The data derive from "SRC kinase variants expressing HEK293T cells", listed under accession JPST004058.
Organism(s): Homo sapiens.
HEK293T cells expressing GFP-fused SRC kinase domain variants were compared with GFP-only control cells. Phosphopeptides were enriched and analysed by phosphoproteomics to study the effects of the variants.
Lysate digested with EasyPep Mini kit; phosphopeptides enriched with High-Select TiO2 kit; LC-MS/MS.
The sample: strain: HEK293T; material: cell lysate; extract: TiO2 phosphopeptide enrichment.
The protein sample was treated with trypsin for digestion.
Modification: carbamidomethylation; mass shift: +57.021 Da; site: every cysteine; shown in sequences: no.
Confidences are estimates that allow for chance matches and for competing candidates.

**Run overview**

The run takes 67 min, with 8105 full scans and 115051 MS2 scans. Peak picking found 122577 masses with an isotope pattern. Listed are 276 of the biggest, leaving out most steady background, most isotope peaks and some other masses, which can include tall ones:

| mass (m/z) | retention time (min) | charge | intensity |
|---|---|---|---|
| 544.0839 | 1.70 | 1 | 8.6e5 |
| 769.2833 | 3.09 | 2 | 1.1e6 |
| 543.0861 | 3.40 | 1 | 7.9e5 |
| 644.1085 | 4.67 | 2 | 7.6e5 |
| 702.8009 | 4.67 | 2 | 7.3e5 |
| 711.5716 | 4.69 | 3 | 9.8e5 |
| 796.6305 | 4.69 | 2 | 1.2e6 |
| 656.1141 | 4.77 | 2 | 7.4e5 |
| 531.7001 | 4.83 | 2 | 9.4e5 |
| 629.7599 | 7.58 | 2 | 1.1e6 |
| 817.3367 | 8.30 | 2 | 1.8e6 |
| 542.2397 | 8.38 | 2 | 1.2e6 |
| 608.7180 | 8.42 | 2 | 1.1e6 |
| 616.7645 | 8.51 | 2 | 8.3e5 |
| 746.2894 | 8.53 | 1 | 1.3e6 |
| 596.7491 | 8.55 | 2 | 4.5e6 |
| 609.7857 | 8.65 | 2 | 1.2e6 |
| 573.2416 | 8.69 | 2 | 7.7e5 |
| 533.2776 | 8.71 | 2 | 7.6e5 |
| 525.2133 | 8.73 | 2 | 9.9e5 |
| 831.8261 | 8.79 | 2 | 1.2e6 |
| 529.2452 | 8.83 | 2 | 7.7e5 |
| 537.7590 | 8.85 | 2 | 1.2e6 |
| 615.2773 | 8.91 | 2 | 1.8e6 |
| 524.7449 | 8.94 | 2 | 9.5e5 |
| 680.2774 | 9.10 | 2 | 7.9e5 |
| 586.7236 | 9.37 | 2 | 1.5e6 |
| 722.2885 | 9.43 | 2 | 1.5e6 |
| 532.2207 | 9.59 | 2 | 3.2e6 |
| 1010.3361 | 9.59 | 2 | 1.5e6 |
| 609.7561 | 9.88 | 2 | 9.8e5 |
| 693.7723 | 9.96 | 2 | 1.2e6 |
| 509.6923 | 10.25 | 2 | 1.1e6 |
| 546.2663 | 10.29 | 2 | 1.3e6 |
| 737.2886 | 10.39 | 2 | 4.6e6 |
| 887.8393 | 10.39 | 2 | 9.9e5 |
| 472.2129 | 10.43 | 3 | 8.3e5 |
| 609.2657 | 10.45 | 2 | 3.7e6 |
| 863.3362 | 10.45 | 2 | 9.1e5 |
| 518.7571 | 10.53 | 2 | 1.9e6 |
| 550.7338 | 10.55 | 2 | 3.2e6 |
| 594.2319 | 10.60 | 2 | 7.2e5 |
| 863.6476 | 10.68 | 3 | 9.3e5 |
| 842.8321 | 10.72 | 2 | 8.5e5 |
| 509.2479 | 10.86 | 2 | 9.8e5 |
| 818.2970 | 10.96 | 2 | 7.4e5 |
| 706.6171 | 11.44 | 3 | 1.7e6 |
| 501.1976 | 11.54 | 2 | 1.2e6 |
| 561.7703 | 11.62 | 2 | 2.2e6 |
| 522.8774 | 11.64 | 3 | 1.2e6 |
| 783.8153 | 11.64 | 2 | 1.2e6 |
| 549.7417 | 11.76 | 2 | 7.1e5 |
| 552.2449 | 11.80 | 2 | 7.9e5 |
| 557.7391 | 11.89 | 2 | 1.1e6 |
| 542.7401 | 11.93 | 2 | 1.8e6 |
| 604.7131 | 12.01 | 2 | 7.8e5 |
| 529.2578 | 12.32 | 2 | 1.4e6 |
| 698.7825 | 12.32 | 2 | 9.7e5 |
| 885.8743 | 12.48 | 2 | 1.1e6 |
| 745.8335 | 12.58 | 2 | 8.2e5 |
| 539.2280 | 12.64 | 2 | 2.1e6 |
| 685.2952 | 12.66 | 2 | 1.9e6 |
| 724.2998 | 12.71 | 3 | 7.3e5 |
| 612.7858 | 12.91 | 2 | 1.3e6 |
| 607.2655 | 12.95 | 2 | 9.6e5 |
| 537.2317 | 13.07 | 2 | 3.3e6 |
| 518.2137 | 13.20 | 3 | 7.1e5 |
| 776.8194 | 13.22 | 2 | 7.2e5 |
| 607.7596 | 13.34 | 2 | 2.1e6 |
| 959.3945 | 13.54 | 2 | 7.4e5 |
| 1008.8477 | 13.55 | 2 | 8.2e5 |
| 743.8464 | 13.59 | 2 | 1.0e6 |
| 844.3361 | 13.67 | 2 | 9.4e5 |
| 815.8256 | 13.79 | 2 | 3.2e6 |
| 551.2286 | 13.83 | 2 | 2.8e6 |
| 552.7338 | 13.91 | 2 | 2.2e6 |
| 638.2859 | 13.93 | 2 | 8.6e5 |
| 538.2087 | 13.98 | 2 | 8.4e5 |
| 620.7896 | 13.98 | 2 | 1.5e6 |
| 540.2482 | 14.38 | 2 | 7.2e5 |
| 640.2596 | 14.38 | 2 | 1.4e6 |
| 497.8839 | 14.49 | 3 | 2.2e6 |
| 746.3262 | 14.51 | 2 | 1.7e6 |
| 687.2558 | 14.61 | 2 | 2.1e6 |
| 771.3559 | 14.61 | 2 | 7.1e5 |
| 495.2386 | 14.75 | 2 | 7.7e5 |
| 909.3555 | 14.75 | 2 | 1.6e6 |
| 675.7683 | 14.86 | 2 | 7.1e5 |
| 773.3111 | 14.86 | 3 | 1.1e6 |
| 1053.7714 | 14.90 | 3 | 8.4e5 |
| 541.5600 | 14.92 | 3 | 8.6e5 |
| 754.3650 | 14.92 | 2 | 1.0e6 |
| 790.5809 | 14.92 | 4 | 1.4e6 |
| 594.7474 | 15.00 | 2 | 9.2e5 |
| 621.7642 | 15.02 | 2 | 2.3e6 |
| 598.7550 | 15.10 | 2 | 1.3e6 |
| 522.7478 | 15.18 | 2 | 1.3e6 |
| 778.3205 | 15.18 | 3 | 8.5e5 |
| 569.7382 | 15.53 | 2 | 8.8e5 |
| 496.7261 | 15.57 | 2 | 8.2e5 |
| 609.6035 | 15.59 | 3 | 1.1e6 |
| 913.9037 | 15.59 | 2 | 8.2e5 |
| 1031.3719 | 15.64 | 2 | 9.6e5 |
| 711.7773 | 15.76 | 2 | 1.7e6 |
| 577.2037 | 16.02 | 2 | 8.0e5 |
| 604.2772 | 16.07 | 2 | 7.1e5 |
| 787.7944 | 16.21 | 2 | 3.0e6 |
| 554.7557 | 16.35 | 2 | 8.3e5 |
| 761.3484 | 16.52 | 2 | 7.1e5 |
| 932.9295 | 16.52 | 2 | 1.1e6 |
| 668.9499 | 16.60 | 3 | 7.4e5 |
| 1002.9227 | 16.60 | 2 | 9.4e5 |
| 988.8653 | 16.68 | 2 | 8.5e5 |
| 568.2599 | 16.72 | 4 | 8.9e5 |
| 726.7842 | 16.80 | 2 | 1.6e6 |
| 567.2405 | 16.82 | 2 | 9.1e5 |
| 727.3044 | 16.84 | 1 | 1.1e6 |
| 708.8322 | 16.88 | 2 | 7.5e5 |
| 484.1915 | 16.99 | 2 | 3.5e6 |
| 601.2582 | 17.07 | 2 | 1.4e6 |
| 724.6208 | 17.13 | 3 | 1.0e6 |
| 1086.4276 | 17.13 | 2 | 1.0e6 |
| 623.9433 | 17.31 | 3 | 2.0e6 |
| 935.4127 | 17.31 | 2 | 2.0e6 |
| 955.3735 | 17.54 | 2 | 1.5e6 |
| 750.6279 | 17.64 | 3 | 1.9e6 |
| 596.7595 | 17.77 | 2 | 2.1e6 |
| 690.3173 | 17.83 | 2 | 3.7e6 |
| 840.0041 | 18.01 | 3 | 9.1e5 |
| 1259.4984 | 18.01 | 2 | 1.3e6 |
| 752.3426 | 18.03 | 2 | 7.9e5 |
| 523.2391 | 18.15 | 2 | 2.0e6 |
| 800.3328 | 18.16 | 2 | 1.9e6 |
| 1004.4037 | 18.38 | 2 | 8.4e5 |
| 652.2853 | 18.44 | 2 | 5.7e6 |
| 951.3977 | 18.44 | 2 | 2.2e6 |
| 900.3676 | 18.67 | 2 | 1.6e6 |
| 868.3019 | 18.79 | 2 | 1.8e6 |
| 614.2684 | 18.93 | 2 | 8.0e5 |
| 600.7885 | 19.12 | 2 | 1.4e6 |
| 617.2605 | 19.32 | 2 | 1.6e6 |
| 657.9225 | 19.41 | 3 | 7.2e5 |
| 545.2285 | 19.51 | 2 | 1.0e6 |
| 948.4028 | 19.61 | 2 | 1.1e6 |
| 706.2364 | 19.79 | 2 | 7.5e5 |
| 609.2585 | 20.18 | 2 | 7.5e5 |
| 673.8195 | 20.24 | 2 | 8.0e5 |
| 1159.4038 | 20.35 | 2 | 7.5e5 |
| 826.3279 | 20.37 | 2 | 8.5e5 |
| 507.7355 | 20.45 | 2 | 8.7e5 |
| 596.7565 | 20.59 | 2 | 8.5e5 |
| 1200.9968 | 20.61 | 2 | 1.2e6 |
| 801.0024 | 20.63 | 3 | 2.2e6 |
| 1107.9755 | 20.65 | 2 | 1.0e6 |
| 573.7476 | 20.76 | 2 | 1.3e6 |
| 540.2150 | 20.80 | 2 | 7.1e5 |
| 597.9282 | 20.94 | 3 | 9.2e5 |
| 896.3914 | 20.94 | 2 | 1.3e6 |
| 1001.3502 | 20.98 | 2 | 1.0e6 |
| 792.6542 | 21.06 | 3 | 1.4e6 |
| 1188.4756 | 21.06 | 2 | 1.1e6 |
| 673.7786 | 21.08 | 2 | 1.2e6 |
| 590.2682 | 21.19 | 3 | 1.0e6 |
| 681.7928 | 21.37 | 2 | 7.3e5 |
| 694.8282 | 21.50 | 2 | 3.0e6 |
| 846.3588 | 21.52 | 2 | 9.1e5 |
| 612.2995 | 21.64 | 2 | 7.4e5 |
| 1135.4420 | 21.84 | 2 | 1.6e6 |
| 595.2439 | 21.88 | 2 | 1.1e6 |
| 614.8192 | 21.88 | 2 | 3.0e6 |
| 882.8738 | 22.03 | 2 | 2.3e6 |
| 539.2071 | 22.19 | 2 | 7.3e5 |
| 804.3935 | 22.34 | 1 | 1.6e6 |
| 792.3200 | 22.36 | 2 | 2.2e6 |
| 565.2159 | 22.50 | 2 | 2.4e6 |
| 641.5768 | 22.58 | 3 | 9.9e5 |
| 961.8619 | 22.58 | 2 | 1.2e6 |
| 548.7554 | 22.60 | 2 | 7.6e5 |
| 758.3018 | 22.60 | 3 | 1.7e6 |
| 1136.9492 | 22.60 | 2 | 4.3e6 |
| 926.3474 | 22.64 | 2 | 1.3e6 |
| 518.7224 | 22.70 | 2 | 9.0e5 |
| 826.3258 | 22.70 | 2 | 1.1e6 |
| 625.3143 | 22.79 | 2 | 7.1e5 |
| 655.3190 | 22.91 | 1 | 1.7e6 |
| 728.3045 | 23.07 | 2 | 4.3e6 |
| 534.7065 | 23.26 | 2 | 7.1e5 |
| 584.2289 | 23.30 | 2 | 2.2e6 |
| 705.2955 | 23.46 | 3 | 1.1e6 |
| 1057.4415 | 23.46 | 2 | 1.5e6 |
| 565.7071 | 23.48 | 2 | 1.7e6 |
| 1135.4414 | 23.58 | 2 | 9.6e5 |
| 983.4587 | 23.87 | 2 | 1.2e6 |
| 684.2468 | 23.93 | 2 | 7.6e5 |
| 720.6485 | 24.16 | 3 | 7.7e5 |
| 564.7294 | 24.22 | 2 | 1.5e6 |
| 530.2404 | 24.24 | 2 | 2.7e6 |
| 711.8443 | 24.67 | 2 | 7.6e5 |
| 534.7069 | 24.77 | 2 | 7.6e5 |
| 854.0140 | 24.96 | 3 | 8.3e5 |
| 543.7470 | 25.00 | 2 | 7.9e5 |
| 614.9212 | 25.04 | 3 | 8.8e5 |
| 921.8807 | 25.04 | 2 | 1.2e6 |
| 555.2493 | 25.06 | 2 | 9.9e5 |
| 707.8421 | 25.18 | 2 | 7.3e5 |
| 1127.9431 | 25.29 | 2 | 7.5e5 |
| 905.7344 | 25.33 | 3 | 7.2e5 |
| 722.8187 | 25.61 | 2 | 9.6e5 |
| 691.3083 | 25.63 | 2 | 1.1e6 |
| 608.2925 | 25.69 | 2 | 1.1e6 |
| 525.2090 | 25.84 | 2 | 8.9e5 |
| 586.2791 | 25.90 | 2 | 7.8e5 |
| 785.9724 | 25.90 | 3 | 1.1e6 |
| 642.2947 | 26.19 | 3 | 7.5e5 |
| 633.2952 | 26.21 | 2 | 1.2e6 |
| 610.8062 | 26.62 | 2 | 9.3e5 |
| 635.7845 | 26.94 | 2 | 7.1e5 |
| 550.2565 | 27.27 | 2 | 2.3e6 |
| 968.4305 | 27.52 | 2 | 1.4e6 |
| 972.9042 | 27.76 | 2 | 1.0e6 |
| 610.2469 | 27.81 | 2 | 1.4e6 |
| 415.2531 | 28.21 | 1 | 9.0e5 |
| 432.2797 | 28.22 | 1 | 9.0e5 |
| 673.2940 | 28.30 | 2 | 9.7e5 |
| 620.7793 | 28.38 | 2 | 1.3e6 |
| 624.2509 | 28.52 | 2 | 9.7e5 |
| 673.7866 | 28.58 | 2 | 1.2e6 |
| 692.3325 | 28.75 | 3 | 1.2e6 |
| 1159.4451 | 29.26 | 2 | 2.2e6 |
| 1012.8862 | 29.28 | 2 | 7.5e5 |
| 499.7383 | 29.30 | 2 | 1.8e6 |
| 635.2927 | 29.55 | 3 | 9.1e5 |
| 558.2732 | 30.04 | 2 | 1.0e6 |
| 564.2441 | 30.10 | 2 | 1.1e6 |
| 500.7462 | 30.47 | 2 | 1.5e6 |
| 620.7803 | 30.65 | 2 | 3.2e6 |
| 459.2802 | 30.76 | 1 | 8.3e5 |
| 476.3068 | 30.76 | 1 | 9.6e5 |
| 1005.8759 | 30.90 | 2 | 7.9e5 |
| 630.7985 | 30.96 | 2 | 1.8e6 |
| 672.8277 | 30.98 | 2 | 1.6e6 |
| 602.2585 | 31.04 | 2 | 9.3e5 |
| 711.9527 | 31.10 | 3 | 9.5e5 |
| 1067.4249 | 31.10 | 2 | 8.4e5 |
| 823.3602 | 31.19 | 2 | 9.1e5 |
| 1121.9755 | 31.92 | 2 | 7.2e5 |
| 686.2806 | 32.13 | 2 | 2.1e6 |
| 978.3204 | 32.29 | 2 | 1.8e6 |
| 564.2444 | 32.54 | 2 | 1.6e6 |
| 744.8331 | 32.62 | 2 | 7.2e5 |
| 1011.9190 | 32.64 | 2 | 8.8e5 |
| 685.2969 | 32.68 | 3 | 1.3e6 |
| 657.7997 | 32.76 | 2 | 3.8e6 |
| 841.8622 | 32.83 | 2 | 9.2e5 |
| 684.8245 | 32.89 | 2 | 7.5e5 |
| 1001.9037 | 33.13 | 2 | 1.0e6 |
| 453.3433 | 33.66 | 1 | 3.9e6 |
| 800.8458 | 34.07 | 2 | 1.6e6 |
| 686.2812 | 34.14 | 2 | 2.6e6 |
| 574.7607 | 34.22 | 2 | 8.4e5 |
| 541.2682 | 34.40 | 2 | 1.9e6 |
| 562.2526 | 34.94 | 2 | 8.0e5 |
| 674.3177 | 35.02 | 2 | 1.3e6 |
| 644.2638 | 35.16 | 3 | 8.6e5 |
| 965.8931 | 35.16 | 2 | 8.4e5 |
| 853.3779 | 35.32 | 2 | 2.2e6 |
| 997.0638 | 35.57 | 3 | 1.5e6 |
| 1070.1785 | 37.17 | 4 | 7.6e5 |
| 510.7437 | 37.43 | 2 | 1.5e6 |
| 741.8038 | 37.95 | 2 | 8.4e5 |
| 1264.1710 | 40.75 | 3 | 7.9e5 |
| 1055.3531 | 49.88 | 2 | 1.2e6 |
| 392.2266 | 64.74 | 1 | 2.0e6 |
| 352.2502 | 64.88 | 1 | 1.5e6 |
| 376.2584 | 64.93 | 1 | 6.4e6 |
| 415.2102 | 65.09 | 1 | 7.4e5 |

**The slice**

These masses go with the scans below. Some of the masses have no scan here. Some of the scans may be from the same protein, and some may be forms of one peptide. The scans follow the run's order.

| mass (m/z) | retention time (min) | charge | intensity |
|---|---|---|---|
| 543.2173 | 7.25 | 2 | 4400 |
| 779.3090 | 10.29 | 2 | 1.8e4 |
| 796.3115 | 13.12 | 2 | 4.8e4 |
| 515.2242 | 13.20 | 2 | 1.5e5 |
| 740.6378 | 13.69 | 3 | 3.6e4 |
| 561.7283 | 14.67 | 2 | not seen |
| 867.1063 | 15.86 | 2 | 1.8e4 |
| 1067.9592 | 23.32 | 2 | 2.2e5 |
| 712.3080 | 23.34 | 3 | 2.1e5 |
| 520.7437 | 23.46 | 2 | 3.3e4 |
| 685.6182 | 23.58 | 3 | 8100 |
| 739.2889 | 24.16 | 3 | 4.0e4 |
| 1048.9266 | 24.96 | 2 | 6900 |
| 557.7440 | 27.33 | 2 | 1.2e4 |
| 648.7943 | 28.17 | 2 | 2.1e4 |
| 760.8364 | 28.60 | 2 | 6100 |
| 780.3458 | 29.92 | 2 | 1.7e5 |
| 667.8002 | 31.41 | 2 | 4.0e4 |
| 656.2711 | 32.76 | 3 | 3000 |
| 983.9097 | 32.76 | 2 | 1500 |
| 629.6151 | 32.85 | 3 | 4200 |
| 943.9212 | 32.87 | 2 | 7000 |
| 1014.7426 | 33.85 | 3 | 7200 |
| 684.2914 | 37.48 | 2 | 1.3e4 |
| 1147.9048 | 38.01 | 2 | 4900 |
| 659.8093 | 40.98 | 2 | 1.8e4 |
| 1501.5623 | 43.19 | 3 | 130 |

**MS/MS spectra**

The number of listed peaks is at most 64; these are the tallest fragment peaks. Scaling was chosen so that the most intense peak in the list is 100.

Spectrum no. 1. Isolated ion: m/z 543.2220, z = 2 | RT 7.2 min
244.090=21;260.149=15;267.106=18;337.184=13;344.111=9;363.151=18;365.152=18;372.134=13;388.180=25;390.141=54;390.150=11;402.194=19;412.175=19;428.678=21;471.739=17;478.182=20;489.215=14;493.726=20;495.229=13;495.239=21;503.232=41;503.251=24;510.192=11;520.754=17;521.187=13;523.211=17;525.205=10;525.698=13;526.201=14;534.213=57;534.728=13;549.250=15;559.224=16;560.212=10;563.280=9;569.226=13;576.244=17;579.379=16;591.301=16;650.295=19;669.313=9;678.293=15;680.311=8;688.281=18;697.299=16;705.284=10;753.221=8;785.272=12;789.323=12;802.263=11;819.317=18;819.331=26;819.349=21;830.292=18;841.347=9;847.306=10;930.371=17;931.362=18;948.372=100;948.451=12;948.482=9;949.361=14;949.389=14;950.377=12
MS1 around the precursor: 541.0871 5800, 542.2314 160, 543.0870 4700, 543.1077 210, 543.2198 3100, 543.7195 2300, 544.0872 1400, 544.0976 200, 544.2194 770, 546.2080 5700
Fragment annotation: 390.141 y2 +Y[+79.9663]K; 489.215 y3 +V; 576.244 y4 +S; 705.284 y5 +E; 819.331 y6 +N; 948.372 y7 +E; 267.106 b2 +HE; 510.192 b4 +NE; 372.134 y2-H2O; 559.224 y4-NH3; 930.371 y7-H2O; 931.362 y7-NH3; 678.293 b6-H2O; 534.213 precursor-H2O++
Putative peptide: HENESVY[+79.9663]K, confident, 99%
Source protein: Importin subunit alpha-1 (KPNA2, P52292)

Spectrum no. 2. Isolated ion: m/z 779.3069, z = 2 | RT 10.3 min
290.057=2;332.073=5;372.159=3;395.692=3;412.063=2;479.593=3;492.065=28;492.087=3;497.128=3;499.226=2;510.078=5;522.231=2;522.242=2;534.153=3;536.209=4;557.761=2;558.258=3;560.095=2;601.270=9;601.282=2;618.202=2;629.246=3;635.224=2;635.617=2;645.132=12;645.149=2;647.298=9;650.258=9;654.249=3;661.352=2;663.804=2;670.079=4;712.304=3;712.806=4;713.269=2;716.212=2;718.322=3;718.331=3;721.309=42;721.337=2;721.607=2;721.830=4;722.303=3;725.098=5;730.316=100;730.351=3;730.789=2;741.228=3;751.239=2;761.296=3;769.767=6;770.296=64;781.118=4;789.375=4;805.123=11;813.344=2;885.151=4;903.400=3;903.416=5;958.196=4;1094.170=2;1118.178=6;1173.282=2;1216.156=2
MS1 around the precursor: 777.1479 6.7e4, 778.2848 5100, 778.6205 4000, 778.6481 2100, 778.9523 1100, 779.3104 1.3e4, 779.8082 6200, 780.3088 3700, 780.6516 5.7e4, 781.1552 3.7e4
Fragment annotation: 647.298 y4; 718.331 y5 +A; 789.375 y6 +A; 903.416 y8 +GG; 650.258 y12++; 522.242 y10-H3PO4++; 557.761 y11-H3PO4++; 601.270 y12-H3PO4++; 751.239 b8-H2O; 813.344 b10-H3PO4; 730.316 precursor-H3PO4++; 770.296 precursor-H2O++
Putative peptide: EESAAS[+79.9663]GGAAY[+79.9663]TKR, probable, 95%
Source protein: Thyroid hormone receptor-associated protein 3 (THRAP3, Q9Y2W1)

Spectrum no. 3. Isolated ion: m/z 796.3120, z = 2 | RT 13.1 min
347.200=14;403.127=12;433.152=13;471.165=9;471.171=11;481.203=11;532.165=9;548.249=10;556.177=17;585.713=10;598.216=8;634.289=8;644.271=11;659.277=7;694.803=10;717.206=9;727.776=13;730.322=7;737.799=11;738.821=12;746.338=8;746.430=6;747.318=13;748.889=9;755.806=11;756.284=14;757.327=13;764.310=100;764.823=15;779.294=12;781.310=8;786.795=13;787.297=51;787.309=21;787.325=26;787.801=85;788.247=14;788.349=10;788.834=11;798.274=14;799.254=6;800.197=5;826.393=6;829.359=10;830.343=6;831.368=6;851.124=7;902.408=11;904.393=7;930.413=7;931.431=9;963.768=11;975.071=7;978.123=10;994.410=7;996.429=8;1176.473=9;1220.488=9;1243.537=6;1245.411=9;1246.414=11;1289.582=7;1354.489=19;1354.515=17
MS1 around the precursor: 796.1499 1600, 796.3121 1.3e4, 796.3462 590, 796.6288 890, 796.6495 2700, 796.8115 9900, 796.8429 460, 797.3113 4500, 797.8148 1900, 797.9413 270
Fragment annotation: 347.200 y3 +ATR; 994.410 y8; 727.776 y12++; 598.216 b5; 1245.411 b10; 829.359 y7-H2O; 830.343 y7-NH3; 930.413 y8-CH4SO; 1220.488 y10-H2O; 747.318 precursor-H3PO4++; 764.310 precursor-CH4SO++; 787.309 precursor-H2O++; 787.801 precursor-NH3++; 471.165 internal GY[+79.9663]VA; 1246.414 b10 M+1
Putative peptide: HTDDEM[+15.9949]TGY[+79.9663]VATR, probable, 90%
Source protein: Mitogen-activated protein kinase 14 (MAPK14, Q16539)

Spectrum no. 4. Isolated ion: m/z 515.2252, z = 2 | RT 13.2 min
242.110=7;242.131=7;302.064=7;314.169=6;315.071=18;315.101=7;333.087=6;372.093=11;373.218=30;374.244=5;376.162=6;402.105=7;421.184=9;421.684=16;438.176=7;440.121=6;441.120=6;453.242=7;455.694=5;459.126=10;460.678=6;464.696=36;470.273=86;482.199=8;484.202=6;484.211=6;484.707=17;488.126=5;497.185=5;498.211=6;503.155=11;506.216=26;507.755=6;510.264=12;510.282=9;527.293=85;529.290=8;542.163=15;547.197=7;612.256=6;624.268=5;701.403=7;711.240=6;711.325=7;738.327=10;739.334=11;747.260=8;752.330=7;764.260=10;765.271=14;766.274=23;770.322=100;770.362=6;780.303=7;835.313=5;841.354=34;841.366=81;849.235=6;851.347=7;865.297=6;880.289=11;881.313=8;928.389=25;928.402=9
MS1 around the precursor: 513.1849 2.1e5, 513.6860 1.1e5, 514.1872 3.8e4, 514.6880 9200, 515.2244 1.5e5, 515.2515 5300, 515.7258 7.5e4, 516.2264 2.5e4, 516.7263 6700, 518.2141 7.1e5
Fragment annotation: 373.218 y3 +PTR; 470.273 y4 +P; 527.293 y5 +G; 770.322 y6 +Y[+79.9663]; 841.366 y7 +A; 421.184 y7++; 928.389 y8 +S; 464.696 y8++; 503.155 b4; 453.242 y4-NH3; 510.264 y5-NH3; 455.694 y8-H2O++; 242.110 b3-H2O; 542.163 b5-H2O; 506.216 precursor-H2O++; 315.071 internal AY[+79.9663]; 372.093 internal AY[+79.9663]G; 402.105 internal SAY[+79.9663]; 459.126 internal SAY[+79.9663]G
Putative peptide: TSAY[+79.9663]GPPTR, confident, 99%
Source protein: WW domain-binding protein 11 (WBP11, Q9Y2W2)

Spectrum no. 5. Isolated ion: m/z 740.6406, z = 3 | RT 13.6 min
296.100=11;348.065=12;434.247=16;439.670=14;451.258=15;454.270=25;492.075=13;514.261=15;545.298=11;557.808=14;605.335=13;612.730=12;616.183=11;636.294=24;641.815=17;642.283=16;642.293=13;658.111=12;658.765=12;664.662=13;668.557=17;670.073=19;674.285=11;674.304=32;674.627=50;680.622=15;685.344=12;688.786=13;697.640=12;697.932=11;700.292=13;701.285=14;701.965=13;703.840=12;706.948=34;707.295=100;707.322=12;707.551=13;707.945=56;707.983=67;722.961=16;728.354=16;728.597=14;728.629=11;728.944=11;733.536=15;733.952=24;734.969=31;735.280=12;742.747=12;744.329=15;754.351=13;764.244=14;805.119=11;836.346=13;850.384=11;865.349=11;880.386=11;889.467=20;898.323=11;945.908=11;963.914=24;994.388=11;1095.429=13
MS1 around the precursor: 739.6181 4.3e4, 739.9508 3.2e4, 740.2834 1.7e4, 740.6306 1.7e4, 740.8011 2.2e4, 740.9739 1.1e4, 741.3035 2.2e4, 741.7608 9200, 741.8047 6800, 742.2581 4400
Fragment annotation: 994.388 y9; 1095.429 y10 +T; 688.786 y13++ +PPS; 836.346 y15++ +KS[+79.9663]; 296.100 b2 +KS[+79.9663]; 642.283 b12++; 451.258 b5-H3PO4; 514.261 b10-H3PO4++; 707.983 precursor-H3PO4+++; 734.969 precursor-NH3+++
Putative peptide: KS[+79.9663]PVGKS[+79.9663]PPSTGSTY[+79.9663]GSSQK, unlikely, 30%
Source protein: Thyroid hormone receptor-associated protein 3 (THRAP3, Q9Y2W1), if the peptide is right

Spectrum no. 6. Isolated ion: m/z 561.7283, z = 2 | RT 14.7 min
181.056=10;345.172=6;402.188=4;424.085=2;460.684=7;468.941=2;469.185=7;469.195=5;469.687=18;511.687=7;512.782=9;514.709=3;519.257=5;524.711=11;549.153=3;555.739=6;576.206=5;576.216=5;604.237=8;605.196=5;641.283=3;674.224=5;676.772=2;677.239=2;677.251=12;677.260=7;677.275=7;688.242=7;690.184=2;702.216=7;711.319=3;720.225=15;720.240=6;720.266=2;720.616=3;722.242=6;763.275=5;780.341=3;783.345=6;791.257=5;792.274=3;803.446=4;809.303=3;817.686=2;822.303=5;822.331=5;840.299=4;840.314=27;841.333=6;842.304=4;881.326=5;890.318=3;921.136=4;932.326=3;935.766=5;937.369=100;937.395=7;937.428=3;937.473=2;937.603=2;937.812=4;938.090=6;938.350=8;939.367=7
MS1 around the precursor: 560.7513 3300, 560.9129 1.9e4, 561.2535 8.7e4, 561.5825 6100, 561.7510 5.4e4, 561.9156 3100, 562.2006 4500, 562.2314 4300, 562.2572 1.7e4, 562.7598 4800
Fragment annotation: 576.206 y4; 677.251 y5 +T; 840.314 y6 +Y; 937.369 y7 +P; 469.185 y7++; 822.303 y6-H2O; 524.711 y8-NH3++; 605.196 internal PYTY[+79.9663]; 720.225 internal PYTY[+79.9663]D; 791.257 internal PYTY[+79.9663]DA
Putative peptide: GQPYTY[+79.9663]DAK, confident, 99%
Source protein: RPA-related protein RADX (RADX, Q6NSI4)

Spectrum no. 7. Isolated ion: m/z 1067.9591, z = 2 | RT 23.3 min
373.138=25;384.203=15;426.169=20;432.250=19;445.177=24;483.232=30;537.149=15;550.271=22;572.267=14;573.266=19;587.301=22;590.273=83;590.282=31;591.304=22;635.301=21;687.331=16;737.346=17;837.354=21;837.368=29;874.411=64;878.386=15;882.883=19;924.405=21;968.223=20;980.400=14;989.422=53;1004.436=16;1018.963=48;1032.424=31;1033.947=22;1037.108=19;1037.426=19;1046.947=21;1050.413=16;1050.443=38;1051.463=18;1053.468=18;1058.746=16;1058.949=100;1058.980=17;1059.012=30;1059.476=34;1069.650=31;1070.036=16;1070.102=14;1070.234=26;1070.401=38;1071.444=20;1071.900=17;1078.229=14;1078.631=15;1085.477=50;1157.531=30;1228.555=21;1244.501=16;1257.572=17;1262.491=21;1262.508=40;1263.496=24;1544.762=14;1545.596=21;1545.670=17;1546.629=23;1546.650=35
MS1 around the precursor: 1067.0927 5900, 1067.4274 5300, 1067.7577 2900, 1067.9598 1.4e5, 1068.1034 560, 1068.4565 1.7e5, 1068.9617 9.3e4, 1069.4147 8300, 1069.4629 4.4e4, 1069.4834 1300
Fragment annotation: 635.301 y7; 1050.413 y10 +ATY[+79.9663]; 1262.508 y12 +PD; 837.368 y15++ +KPW; 924.405 y17++ +SS; 1032.424 y19++ +SE; 590.282 b6; 687.331 b7 +P; 1085.477 b10 +WPD; 1257.572 b12 +AT; 1244.501 y12-H2O; 980.400 y18-NH3++; 572.267 b6-H2O; 1018.963 precursor-H3PO4++; 1058.949 precursor-H2O++
Putative peptide: ASESSKPWPDATY[+79.9663]GTGSASR, probable, 85%
Source protein: Thyroid hormone receptor-associated protein 3 (THRAP3, Q9Y2W1)

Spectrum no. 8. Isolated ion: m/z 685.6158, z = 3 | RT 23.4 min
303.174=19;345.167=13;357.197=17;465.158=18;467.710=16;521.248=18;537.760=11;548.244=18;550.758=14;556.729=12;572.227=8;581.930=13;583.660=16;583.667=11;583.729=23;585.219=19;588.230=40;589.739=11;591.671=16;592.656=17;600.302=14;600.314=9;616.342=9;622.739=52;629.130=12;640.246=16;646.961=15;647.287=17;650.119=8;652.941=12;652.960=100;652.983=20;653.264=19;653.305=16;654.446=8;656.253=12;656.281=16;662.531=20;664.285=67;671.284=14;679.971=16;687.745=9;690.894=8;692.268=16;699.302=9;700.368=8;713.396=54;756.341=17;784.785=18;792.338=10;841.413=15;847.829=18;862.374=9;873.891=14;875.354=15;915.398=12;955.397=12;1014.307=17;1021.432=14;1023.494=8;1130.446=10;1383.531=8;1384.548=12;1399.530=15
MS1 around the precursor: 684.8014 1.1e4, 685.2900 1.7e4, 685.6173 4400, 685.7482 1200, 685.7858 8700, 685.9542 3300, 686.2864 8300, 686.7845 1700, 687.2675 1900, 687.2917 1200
Fragment annotation: 303.174 y2 +QR; 616.342 y5 +ELA; 713.396 y6 +P; 357.197 y6++; 1383.531 y10; 692.268 y10++; 588.230 b8++; 784.785 b11++ +S[+79.9663]PE; 862.374 y7-H2O; 915.398 b7-NH3; 622.739 b9-H3PO4++; 792.338 b12-H3PO4++; 652.960 precursor-H3PO4+++; 664.285 precursor-CH4SO+++
Putative peptide: RRDEDM[+15.9949]LY[+79.9663]S[+79.9663]PELAQR, confident, 99%
Source protein: WW domain-binding protein 11 (WBP11, Q9Y2W2)

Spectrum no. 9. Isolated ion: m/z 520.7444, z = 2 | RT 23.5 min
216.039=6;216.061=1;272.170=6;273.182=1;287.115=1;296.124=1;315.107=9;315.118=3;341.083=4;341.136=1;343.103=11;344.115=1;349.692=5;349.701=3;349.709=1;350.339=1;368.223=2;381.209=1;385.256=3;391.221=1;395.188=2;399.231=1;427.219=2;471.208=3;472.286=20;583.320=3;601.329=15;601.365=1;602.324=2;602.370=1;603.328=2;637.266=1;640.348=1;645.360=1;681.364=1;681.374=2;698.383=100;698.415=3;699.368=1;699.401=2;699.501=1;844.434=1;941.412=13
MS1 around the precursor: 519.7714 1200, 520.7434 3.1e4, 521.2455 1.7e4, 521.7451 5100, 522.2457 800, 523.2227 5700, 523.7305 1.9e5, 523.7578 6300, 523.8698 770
Fragment annotation: 272.170 y2 +PR; 385.256 y3 +I; 472.286 y4 +S; 601.329 y5 +E; 698.383 y6 +P; 349.692 y6++; 941.412 y7 +Y[+79.9663]; 471.208 y7++; 343.103 b2 +VY[+79.9663]; 368.223 y3-NH3; 583.320 y5-H2O; 681.364 y6-NH3; 315.107 a2; 427.219 internal PESI; 216.039 imm. Y(ph)
Putative peptide: VY[+79.9663]PESIPR, confident, 99%
Source protein: RPA-related protein RADX (RADX, Q6NSI4)

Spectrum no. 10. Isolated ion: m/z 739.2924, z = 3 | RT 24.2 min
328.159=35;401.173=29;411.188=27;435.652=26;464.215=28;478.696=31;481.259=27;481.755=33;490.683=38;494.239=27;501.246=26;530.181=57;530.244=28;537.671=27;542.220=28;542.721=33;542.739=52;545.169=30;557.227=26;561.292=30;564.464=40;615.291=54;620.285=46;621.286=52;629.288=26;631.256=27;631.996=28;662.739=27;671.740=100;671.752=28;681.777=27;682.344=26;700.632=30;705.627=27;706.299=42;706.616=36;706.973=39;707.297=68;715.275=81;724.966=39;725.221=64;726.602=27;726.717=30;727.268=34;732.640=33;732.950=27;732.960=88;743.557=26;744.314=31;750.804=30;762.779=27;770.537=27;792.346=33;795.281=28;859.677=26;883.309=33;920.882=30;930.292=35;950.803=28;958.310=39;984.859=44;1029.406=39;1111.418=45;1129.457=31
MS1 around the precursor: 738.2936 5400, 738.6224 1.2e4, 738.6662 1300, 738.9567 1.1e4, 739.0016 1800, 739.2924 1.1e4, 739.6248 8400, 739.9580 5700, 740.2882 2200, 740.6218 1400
Fragment annotation: 715.275 y7; 958.310 y8 +Y[+79.9663]; 530.181 y9++ +T; 671.740 y12++ +PDA; 920.882 y16++; 629.288 b12++; 750.804 b13++ +Y[+79.9663]; 662.739 y12-H2O++; 620.285 b12-H2O++; 706.299 precursor-H3PO4+++; 732.960 precursor-H2O+++
Putative peptide: ASESSKPWPDATY[+79.9663]GTGS[+79.9663]ASR with an M+1 precursor, unlikely, 15% / ASESSKPWPDATY[+79.9663]GTGSAS[+79.9663]R with an M+1 precursor, unlikely, 10% / ASESSKPWPDATY[+79.9663]GT[+79.9663]GSASR with an M+1 precursor, unlikely, 10%
Too few site-determining ions to place the modification firmly.
Source protein: Thyroid hormone receptor-associated protein 3 (THRAP3, Q9Y2W1), if the peptide is right

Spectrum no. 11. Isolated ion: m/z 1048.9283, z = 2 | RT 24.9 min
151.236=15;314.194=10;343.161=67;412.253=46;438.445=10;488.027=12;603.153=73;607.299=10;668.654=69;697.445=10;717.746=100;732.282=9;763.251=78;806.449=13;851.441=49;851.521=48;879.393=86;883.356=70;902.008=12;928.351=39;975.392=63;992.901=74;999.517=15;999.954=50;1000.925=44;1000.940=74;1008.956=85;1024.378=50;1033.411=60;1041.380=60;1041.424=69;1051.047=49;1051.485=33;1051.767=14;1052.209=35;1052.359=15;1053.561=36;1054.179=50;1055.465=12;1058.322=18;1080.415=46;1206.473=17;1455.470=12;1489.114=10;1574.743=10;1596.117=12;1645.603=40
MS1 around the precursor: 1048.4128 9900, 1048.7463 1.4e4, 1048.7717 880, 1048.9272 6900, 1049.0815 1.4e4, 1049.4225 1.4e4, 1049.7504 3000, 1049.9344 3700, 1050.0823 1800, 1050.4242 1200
Fragment annotation: nothing assigned
Putative peptide: unidentified

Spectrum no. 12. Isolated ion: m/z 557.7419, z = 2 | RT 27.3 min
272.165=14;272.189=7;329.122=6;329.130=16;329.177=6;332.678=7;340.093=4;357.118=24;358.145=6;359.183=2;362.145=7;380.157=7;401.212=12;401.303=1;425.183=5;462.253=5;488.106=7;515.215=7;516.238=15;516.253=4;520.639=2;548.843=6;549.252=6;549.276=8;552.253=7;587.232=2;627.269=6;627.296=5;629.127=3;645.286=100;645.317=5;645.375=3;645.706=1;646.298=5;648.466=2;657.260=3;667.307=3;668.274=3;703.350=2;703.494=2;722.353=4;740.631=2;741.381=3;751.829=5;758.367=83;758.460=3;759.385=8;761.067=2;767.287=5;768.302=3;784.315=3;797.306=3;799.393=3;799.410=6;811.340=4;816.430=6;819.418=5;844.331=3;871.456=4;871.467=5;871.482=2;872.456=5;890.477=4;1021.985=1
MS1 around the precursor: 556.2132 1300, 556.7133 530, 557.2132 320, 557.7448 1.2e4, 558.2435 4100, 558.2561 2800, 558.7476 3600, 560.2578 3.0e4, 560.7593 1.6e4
Fragment annotation: 401.212 y3 +EPR; 516.238 y4 +D; 645.286 y5 +E; 758.367 y6 +L; 871.456 y7 +L; 357.118 b2 +Y[+79.9663]L; 627.269 y5-H2O; 329.130 a2
Putative peptide: Y[+79.9663]LLEDEPR, probable, 90%
Source protein: RPA-related protein RADX (RADX, Q6NSI4)

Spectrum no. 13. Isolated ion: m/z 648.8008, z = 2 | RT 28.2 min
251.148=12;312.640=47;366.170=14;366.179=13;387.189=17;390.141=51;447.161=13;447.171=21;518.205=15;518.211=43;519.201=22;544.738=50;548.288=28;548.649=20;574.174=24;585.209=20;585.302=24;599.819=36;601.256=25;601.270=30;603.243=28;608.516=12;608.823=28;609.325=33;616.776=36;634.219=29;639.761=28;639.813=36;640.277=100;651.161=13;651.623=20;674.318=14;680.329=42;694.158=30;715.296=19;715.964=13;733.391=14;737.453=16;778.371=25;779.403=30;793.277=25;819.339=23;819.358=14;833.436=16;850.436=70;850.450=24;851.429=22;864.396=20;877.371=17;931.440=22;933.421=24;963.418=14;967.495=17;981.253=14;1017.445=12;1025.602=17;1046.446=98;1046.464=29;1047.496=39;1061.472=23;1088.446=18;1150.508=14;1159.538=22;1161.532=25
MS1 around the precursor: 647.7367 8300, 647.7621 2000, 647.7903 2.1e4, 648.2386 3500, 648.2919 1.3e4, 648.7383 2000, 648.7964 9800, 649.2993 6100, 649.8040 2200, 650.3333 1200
Fragment annotation: 390.141 y2 +Y[+79.9663]K; 447.161 y3 +G; 518.205 y4 +A; 931.440 y8; 1046.464 y9 +D; 1159.538 y10 +L; 251.148 b2 +HL; 366.179 b3 +D; 680.329 b6 +LSN; 779.403 b7 +V; 850.436 b8 +A; 1150.508 b10 +GY[+79.9663]; 548.288 b5-H2O; 599.819 precursor-H3PO4++
Putative peptide: HLDLSNVAGY[+79.9663]K, confident, 99%
Source protein: Protein kinase C and casein kinase substrate in neurons protein 2 (PACSIN2, Q9UNF0)

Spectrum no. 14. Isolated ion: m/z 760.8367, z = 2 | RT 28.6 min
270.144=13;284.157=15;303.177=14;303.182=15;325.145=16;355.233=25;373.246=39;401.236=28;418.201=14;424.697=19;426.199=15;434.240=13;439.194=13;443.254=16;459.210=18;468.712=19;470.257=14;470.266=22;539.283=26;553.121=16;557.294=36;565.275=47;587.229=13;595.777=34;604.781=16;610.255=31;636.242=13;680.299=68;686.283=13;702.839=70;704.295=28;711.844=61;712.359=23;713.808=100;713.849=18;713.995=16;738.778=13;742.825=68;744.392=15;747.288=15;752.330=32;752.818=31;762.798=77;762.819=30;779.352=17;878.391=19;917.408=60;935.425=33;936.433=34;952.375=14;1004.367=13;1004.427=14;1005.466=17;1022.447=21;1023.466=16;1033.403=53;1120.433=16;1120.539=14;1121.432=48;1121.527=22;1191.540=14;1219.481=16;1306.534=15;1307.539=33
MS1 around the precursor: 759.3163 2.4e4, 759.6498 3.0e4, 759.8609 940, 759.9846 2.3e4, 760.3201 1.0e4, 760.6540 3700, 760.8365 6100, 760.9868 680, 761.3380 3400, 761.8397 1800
Fragment annotation: 303.177 y2 +QR; 418.201 y3 +D; 565.275 y4 +F; 680.299 y5 +D; 1033.403 y8 +SS[+79.9663]V; 1120.433 y9 +S; 610.255 y10++ +V; 1306.534 y11 +S; 704.295 y12++ +T; 401.236 b4; 424.697 y7-H3PO4++; 935.425 y8-H3PO4; 1022.447 y9-H3PO4; 1121.527 y10-H3PO4; 604.781 y11-H3PO4++; 284.157 b3-H2O; 470.257 b5-H2O; 557.294 b6-H2O; 373.246 a4; 711.844 precursor-H3PO4++; 752.330 precursor-NH3++; 936.433 y8-H3PO4 M+1
Putative peptide: LTSVSSS[+79.9663]VDFDQR, possible, 55% / LTSVSS[+79.9663]SVDFDQR, possible, 40%
Too few site-determining ions to place the modification firmly.
Source protein: Mechanosensitive cation channel TMEM63B (TMEM63B, Q5T3F8)

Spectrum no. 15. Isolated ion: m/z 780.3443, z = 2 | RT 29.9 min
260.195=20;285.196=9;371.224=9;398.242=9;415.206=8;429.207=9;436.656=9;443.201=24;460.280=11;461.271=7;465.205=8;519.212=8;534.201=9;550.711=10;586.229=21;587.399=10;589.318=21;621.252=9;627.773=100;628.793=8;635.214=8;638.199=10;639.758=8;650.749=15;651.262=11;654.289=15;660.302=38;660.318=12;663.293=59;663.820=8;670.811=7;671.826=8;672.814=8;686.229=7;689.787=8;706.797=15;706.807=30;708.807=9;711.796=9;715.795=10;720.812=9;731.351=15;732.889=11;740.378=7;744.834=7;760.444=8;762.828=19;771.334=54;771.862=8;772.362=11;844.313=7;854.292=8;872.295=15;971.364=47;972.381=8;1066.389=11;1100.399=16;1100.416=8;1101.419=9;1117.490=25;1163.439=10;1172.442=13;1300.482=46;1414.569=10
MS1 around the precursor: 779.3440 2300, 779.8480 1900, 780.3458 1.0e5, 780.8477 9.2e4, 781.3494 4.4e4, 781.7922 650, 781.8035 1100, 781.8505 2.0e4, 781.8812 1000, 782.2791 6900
Fragment annotation: 260.195 y2 +LK; 460.280 y4 +AE; 589.318 y5 +E; 1117.490 y9; 627.773 y10++ +H; 663.293 y11++ +A; 706.807 y12++ +S; 443.201 b4; 686.229 b5 +Y[+79.9663]; 872.295 b7 +DA; 436.656 b7++; 971.364 b8 +V; 1100.416 b9 +E; 550.711 b9++; 586.229 b10++ +A; 1300.482 b11 +E; 650.749 b11++; 371.224 y3-H2O; 654.289 y11-H2O++; 854.292 b7-H2O; 415.206 a4; 731.351 precursor-H3PO4++; 771.334 precursor-H2O++; 1101.419 b9 M+1
Putative peptide: FSAHY[+79.9663]DAVEAELK, confident, 99%
Source protein: Protein FAM50A (FAM50A, Q14320) (or a close relative)

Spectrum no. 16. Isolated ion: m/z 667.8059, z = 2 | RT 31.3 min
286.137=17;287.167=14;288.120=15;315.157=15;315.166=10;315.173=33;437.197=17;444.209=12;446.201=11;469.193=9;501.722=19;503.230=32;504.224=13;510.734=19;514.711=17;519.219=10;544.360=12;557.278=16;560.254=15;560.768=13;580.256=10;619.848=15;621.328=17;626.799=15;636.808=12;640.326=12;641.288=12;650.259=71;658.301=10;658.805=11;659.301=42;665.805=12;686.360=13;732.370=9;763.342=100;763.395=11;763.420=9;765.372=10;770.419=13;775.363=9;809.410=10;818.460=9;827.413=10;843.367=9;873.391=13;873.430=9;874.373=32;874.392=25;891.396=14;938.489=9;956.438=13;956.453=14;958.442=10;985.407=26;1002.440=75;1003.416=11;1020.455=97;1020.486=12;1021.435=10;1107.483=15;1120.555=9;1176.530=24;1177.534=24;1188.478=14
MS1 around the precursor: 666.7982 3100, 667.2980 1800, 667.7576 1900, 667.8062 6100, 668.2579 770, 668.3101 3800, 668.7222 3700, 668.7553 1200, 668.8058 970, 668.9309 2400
Fragment annotation: 503.230 y3 +Y[+79.9663]IK; 650.259 y4 +M[+15.9949]; 763.342 y5 +L; 891.396 y6 +Q; 446.201 y6++; 1020.455 y7 +E; 510.734 y7++; 560.254 y8++ +V; 1176.530 y9 +G; 315.166 b4; 444.209 b5 +E; 1188.478 b10; 874.373 y6-NH3; 956.438 y7-CH4SO; 1002.440 y7-H2O; 1003.416 y7-NH3; 501.722 y7-H2O++; 580.256 y9-NH3++; 658.805 precursor-H2O++; 659.301 precursor-NH3++; 286.137 internal GVE; 1177.534 y9 M+1
Putative peptide: SAGVEQLM[+15.9949]Y[+79.9663]IK, confident, 99%
Source protein: Protein FAM50A (FAM50A, Q14320)

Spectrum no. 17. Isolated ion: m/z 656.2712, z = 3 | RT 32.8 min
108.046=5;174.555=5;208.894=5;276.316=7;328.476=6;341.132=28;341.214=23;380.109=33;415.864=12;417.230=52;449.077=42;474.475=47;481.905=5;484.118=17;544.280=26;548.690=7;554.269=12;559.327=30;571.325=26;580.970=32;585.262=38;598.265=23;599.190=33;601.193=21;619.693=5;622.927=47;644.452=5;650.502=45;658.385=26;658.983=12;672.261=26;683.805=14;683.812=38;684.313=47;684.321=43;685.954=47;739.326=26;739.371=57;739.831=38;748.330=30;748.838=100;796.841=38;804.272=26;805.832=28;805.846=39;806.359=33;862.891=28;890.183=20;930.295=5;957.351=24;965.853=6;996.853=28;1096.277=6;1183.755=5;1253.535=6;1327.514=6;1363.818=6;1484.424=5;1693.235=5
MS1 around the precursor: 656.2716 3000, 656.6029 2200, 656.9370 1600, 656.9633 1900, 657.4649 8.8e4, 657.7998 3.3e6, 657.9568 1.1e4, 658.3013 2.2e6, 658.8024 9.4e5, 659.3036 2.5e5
Fragment annotation: 544.280 y5; 683.812 y11++; 748.330 y12++ +E; 805.846 y13++ +D; 601.193 b4; 739.326 y12-H2O++; 739.831 y12-NH3++; 796.841 y13-H2O++; 684.313 y11++ M+1
Putative peptide: Y[+79.9663]LDEDTIY[+79.9663]HLQPSGR, probable, 90%
Source protein: S-adenosylmethionine synthase isoform type-2 (MAT2A, P31153)

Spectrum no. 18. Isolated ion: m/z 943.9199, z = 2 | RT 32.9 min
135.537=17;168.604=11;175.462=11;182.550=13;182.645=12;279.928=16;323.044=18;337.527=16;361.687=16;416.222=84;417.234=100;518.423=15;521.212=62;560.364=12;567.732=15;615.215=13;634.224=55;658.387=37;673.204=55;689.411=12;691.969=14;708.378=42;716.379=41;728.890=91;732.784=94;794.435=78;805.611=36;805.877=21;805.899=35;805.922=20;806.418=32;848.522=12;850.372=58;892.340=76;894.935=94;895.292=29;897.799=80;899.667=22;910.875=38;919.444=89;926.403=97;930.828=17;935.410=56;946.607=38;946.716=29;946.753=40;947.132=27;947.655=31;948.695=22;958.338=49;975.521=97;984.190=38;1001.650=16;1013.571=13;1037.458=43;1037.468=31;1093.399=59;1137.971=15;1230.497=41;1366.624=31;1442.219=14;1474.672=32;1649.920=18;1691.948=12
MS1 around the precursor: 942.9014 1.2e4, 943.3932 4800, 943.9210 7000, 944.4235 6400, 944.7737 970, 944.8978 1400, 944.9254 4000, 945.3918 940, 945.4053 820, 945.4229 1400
Fragment annotation: 416.222 y4; 794.435 y7 +HLQ; 1037.458 y8 +Y[+79.9663]; 1366.624 y11 +DTI; 850.372 b7; 1093.399 b8 +Y[+79.9663]; 894.935 precursor-H3PO4++; 935.410 precursor-NH3++
Putative peptide: YLDEDTIY[+79.9663]HLQPSGR, probable, 90%
Source protein: S-adenosylmethionine synthase isoform type-2 (MAT2A, P31153)

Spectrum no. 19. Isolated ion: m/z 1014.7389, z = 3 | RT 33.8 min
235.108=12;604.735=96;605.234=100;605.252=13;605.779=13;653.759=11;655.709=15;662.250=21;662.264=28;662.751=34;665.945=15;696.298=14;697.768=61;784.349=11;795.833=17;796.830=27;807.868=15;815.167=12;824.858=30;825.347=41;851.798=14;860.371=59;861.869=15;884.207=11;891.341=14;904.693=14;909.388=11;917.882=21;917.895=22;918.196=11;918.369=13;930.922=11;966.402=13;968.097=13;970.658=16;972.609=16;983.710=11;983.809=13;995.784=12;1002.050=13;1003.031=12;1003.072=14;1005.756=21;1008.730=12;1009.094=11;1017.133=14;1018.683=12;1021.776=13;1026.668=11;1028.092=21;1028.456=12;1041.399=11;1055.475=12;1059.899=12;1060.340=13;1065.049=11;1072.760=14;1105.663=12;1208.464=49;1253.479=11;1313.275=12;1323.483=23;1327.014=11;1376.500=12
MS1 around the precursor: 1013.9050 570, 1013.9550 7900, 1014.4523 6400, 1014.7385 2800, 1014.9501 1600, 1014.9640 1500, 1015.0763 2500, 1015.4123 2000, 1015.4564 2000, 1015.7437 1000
Fragment annotation: 1208.464 y9; 604.735 y9++; 1323.483 y10 +D; 662.250 y10++; 697.768 y11++ +A; 795.833 y13++ +PV; 235.108 b2 +AY; 662.264 b11++; 824.858 b14++ +EPV; 860.371 b15++ +A; 917.882 b16++ +D; 966.402 b17++ +P; 653.759 b11-NH3++; 1008.730 precursor-H2O+++; 605.234 y9++ M+1; 662.751 y10++ M+1
Putative peptide: AYFAQYHDPDDEPVADPY[+79.9663]DQSFESR, likely, 65%
Source protein: Mitogen-activated protein kinase 14 (MAPK14, Q16539), if the peptide is right

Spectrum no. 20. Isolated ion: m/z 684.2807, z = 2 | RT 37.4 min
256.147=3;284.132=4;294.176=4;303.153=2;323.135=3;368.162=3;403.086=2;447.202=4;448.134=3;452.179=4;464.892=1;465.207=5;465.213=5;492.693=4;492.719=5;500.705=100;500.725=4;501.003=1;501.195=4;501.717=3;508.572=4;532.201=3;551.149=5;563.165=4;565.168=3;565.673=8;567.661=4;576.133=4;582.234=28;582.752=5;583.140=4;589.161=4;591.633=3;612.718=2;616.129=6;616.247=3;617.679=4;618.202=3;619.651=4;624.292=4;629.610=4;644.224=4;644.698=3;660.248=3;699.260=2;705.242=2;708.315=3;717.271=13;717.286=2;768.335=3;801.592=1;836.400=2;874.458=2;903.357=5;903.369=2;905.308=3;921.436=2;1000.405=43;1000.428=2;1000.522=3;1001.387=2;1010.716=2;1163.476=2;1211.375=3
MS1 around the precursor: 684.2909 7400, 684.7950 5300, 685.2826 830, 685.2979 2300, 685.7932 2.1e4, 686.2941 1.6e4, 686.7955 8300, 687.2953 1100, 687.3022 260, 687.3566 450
Fragment annotation: 532.201 y3 +Y[+79.9663]NR; 660.248 y4 +Q; 717.271 y5 +G; 903.357 y6 +W; 452.179 y6++; 1000.405 y7 +P; 500.705 y7++; 1163.476 y8 +Y; 582.234 y8++; 368.162 b3 +GFY; 465.213 b4 +P; 708.315 b6 +WG; 447.202 b4-H2O
Putative peptide: GFYPWGQY[+79.9663]NR, confident, 99%
Source protein: Thyroid hormone receptor-associated protein 3 (THRAP3, Q9Y2W1)

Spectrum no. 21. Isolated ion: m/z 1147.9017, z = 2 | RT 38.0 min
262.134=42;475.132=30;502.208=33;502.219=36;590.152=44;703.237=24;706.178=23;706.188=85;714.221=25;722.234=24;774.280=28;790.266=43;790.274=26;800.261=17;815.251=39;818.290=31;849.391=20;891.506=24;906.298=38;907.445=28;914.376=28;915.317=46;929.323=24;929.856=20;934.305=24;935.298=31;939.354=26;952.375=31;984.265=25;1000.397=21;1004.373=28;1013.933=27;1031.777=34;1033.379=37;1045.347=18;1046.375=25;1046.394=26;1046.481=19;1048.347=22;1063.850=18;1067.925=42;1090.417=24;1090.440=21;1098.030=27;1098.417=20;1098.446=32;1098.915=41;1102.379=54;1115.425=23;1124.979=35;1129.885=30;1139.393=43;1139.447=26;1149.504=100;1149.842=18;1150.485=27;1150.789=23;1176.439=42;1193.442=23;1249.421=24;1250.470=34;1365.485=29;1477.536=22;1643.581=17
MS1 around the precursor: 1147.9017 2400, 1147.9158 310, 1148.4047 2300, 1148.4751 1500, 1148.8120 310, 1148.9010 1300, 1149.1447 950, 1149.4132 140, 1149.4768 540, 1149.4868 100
Fragment annotation: 1045.347 y8; 1102.379 y9 +G; 1249.421 y10 +F; 1477.536 y12 +DL; 475.132 b4; 590.152 b5 +D; 1046.375 b9; 1193.442 b10 +F; 1250.470 b11 +G; 502.219 y4-H2O; 1004.373 y9-H3PO4; 800.261 b7-H2O; 1098.915 precursor-H3PO4++; 1139.393 precursor-NH3++
Putative peptide: DDEDDDIDLFGS[+79.9663]DNEEEDK, possible, 60%
Source protein: Elongation factor 1-delta (EEF1D, P29692), if the peptide is right

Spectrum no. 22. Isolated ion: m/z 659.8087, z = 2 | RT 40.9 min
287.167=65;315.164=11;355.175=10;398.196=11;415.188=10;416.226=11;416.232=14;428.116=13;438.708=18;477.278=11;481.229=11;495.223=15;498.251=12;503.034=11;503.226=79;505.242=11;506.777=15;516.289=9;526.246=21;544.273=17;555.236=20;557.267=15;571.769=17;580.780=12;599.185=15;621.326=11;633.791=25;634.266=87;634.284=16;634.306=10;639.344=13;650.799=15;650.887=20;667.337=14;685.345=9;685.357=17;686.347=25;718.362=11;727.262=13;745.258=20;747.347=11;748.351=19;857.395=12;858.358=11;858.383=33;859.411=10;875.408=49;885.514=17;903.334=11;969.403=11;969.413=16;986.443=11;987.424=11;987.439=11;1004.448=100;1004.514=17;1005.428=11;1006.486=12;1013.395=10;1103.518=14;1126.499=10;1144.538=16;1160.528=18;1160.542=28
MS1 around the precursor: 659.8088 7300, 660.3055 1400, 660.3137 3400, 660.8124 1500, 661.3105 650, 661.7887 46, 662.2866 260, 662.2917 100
Compared with scan 16, the neutral mass is about 15.99 Da lighter. The peaks in common include that scan's b4 and y3. Moved by the same mass: scan 16's y4 to 634.266, y5 to 747.347, y6 to 875.408, y7 to 1004.448, y9 to 1160.542.
Fragment annotation: 503.226 y3 +Y[+79.9663]IK; 634.266 y4 +M; 747.347 y5 +L; 875.408 y6 +Q; 1004.448 y7 +E; 1103.518 y8 +V; 1160.542 y9 +G; 580.780 y9++; 315.164 b4; 685.357 b7 +EQL; 858.383 y6-NH3; 986.443 y7-H2O; 987.424 y7-NH3; 571.769 y9-H2O++; 555.236 b6-NH3; 667.337 b7-H2O; 650.799 precursor-H2O++; 987.439 y7-H2O M+1
Putative peptide: SAGVEQLMY[+79.9663]IK, confident, 99%
Source protein: Protein FAM50A (FAM50A, Q14320)

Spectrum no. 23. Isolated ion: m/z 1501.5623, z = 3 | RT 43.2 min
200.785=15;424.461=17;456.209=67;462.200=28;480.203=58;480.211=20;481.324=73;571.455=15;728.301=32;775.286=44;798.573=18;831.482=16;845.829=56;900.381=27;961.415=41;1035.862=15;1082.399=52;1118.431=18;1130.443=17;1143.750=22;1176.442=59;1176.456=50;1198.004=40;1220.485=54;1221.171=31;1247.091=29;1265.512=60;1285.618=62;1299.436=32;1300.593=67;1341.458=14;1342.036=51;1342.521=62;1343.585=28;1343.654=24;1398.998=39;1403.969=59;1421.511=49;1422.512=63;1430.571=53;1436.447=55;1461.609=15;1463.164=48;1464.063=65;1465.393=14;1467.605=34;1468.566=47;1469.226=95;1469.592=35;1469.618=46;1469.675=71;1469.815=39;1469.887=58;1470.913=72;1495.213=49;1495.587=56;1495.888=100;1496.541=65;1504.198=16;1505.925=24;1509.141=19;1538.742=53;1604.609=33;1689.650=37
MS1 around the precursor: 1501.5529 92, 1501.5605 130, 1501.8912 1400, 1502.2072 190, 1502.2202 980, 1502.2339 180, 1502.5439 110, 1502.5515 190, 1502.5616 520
Fragment annotation: 728.301 y6; 900.381 y8 +AT; 1130.443 y10 +DD; 1604.609 y14; 1082.399 y20++; 1176.442 y22++ +ST; 1342.036 y25++ +PFS; 480.211 b4; 462.200 b4-H2O; 961.415 b8-H3PO4; 1495.888 precursor-NH3+++
Putative peptide: TQSYPT[+79.9663]DWSDDESNNPFSSTDANGDSN[+0.9840]PFDDDATS[+79.9663]GTEVR, unlikely, 10% / TQSYPTDWSDDESNNPFSSTDANGDS[+79.9663]NPFDDDATS[+79.9663]GTEVR with an M+1 precursor, unlikely, 10% / TQSYPT[+79.9663]DWSDDESNNPFSSTDAN[+0.9840]GDSNPFDDDATS[+79.9663]GTEVR, unlikely, 5% / TQSYPTDWS[+79.9663]DDESNNPFSSTDANGDSNPFDDDATS[+79.9663]GTEVR with an M+1 precursor, unlikely, 5%
Source protein: Protein kinase C and casein kinase substrate in neurons protein 2 (PACSIN2, Q9UNF0), if the peptide is right

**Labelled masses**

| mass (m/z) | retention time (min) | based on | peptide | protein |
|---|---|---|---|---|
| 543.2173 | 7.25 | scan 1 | HENESVY[+79.9663]K | KPNA2 |
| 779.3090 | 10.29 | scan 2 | EESAAS[+79.9663]GGAAY[+79.9663]TKR | THRAP3 |
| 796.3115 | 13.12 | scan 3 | HTDDEM[+15.9949]TGY[+79.9663]VATR | MAPK14 |
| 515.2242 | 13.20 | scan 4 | TSAY[+79.9663]GPPTR | WBP11 |
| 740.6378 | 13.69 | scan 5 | KS[+79.9663]PVGKS[+79.9663]PPSTGSTY[+79.9663]GSSQK (only a guess) | THRAP3, if the peptide is right |
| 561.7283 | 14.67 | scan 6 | GQPYTY[+79.9663]DAK | RADX |
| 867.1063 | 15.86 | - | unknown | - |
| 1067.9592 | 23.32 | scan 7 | ASESSKPWPDATY[+79.9663]GTGSASR | THRAP3 |
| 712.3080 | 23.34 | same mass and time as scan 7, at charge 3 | ASESSKPWPDATY[+79.9663]GTGSASR | THRAP3 |
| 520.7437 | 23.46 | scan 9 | VY[+79.9663]PESIPR | RADX |
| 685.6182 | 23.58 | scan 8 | RRDEDM[+15.9949]LY[+79.9663]S[+79.9663]PELAQR | WBP11 |
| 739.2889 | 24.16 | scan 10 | ASESSKPWPDATY[+79.9663]GTGS[+79.9663]ASR with an M+1 precursor (only a guess) | THRAP3, if the peptide is right |
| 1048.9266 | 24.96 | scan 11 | unknown | - |
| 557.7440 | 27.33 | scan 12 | Y[+79.9663]LLEDEPR | RADX |
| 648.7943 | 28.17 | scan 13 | HLDLSNVAGY[+79.9663]K | PACSIN2 |
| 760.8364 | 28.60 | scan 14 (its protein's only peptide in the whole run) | LTSVSSS[+79.9663]VDFDQR (site uncertain) | TMEM63B (rests on one peptide) |
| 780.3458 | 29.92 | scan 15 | FSAHY[+79.9663]DAVEAELK | FAM50A (or a close relative) |
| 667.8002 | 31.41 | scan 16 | SAGVEQLM[+15.9949]Y[+79.9663]IK | FAM50A |
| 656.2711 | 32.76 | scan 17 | Y[+79.9663]LDEDTIY[+79.9663]HLQPSGR | MAT2A |
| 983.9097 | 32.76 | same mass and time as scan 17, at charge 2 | Y[+79.9663]LDEDTIY[+79.9663]HLQPSGR | MAT2A |
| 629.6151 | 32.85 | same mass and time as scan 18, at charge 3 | YLDEDTIY[+79.9663]HLQPSGR | MAT2A |
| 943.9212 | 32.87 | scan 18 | YLDEDTIY[+79.9663]HLQPSGR | MAT2A |
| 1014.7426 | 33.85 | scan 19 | AYFAQYHDPDDEPVADPY[+79.9663]DQSFESR (uncertain) | MAPK14, if the peptide is right |
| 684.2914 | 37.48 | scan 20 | GFYPWGQY[+79.9663]NR | THRAP3 |
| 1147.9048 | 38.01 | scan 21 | DDEDDDIDLFGS[+79.9663]DNEEEDK (uncertain) | EEF1D, if the peptide is right |
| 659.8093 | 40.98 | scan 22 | SAGVEQLMY[+79.9663]IK | FAM50A |
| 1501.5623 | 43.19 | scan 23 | TQSYPT[+79.9663]DWSDDESNNPFSSTDANGDSN[+0.9840]PFDDDATS[+79.9663]GTEVR (only a guess) | PACSIN2, if the peptide is right |

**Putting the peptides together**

- Scans 2, 7 and 20: 3 peptides of Thyroid hormone receptor-associated protein 3 (THRAP3, Q9Y2W1). These scans cover residues 92-101, 216-235 and 334-347 of its 955 residues. Scans 5 and 10 may belong here too.
- Scans 4 and 8: 2 peptides of WW domain-binding protein 11 (WBP11, Q9Y2W2). These scans cover residues 170-178 and 229-243 of its 641 residues.
- Scans 6, 9 and 12: 3 peptides of RPA-related protein RADX (RADX, Q6NSI4). These scans cover residues 77-84, 473-481 and 701-708 of its 855 residues.
- Scans 15, 16 and 22: 2 peptides of Protein FAM50A (FAM50A, Q14320). These scans cover residues 49-61 and 243-253 of its 339 residues. 1 of the peptides could also come from a close relative.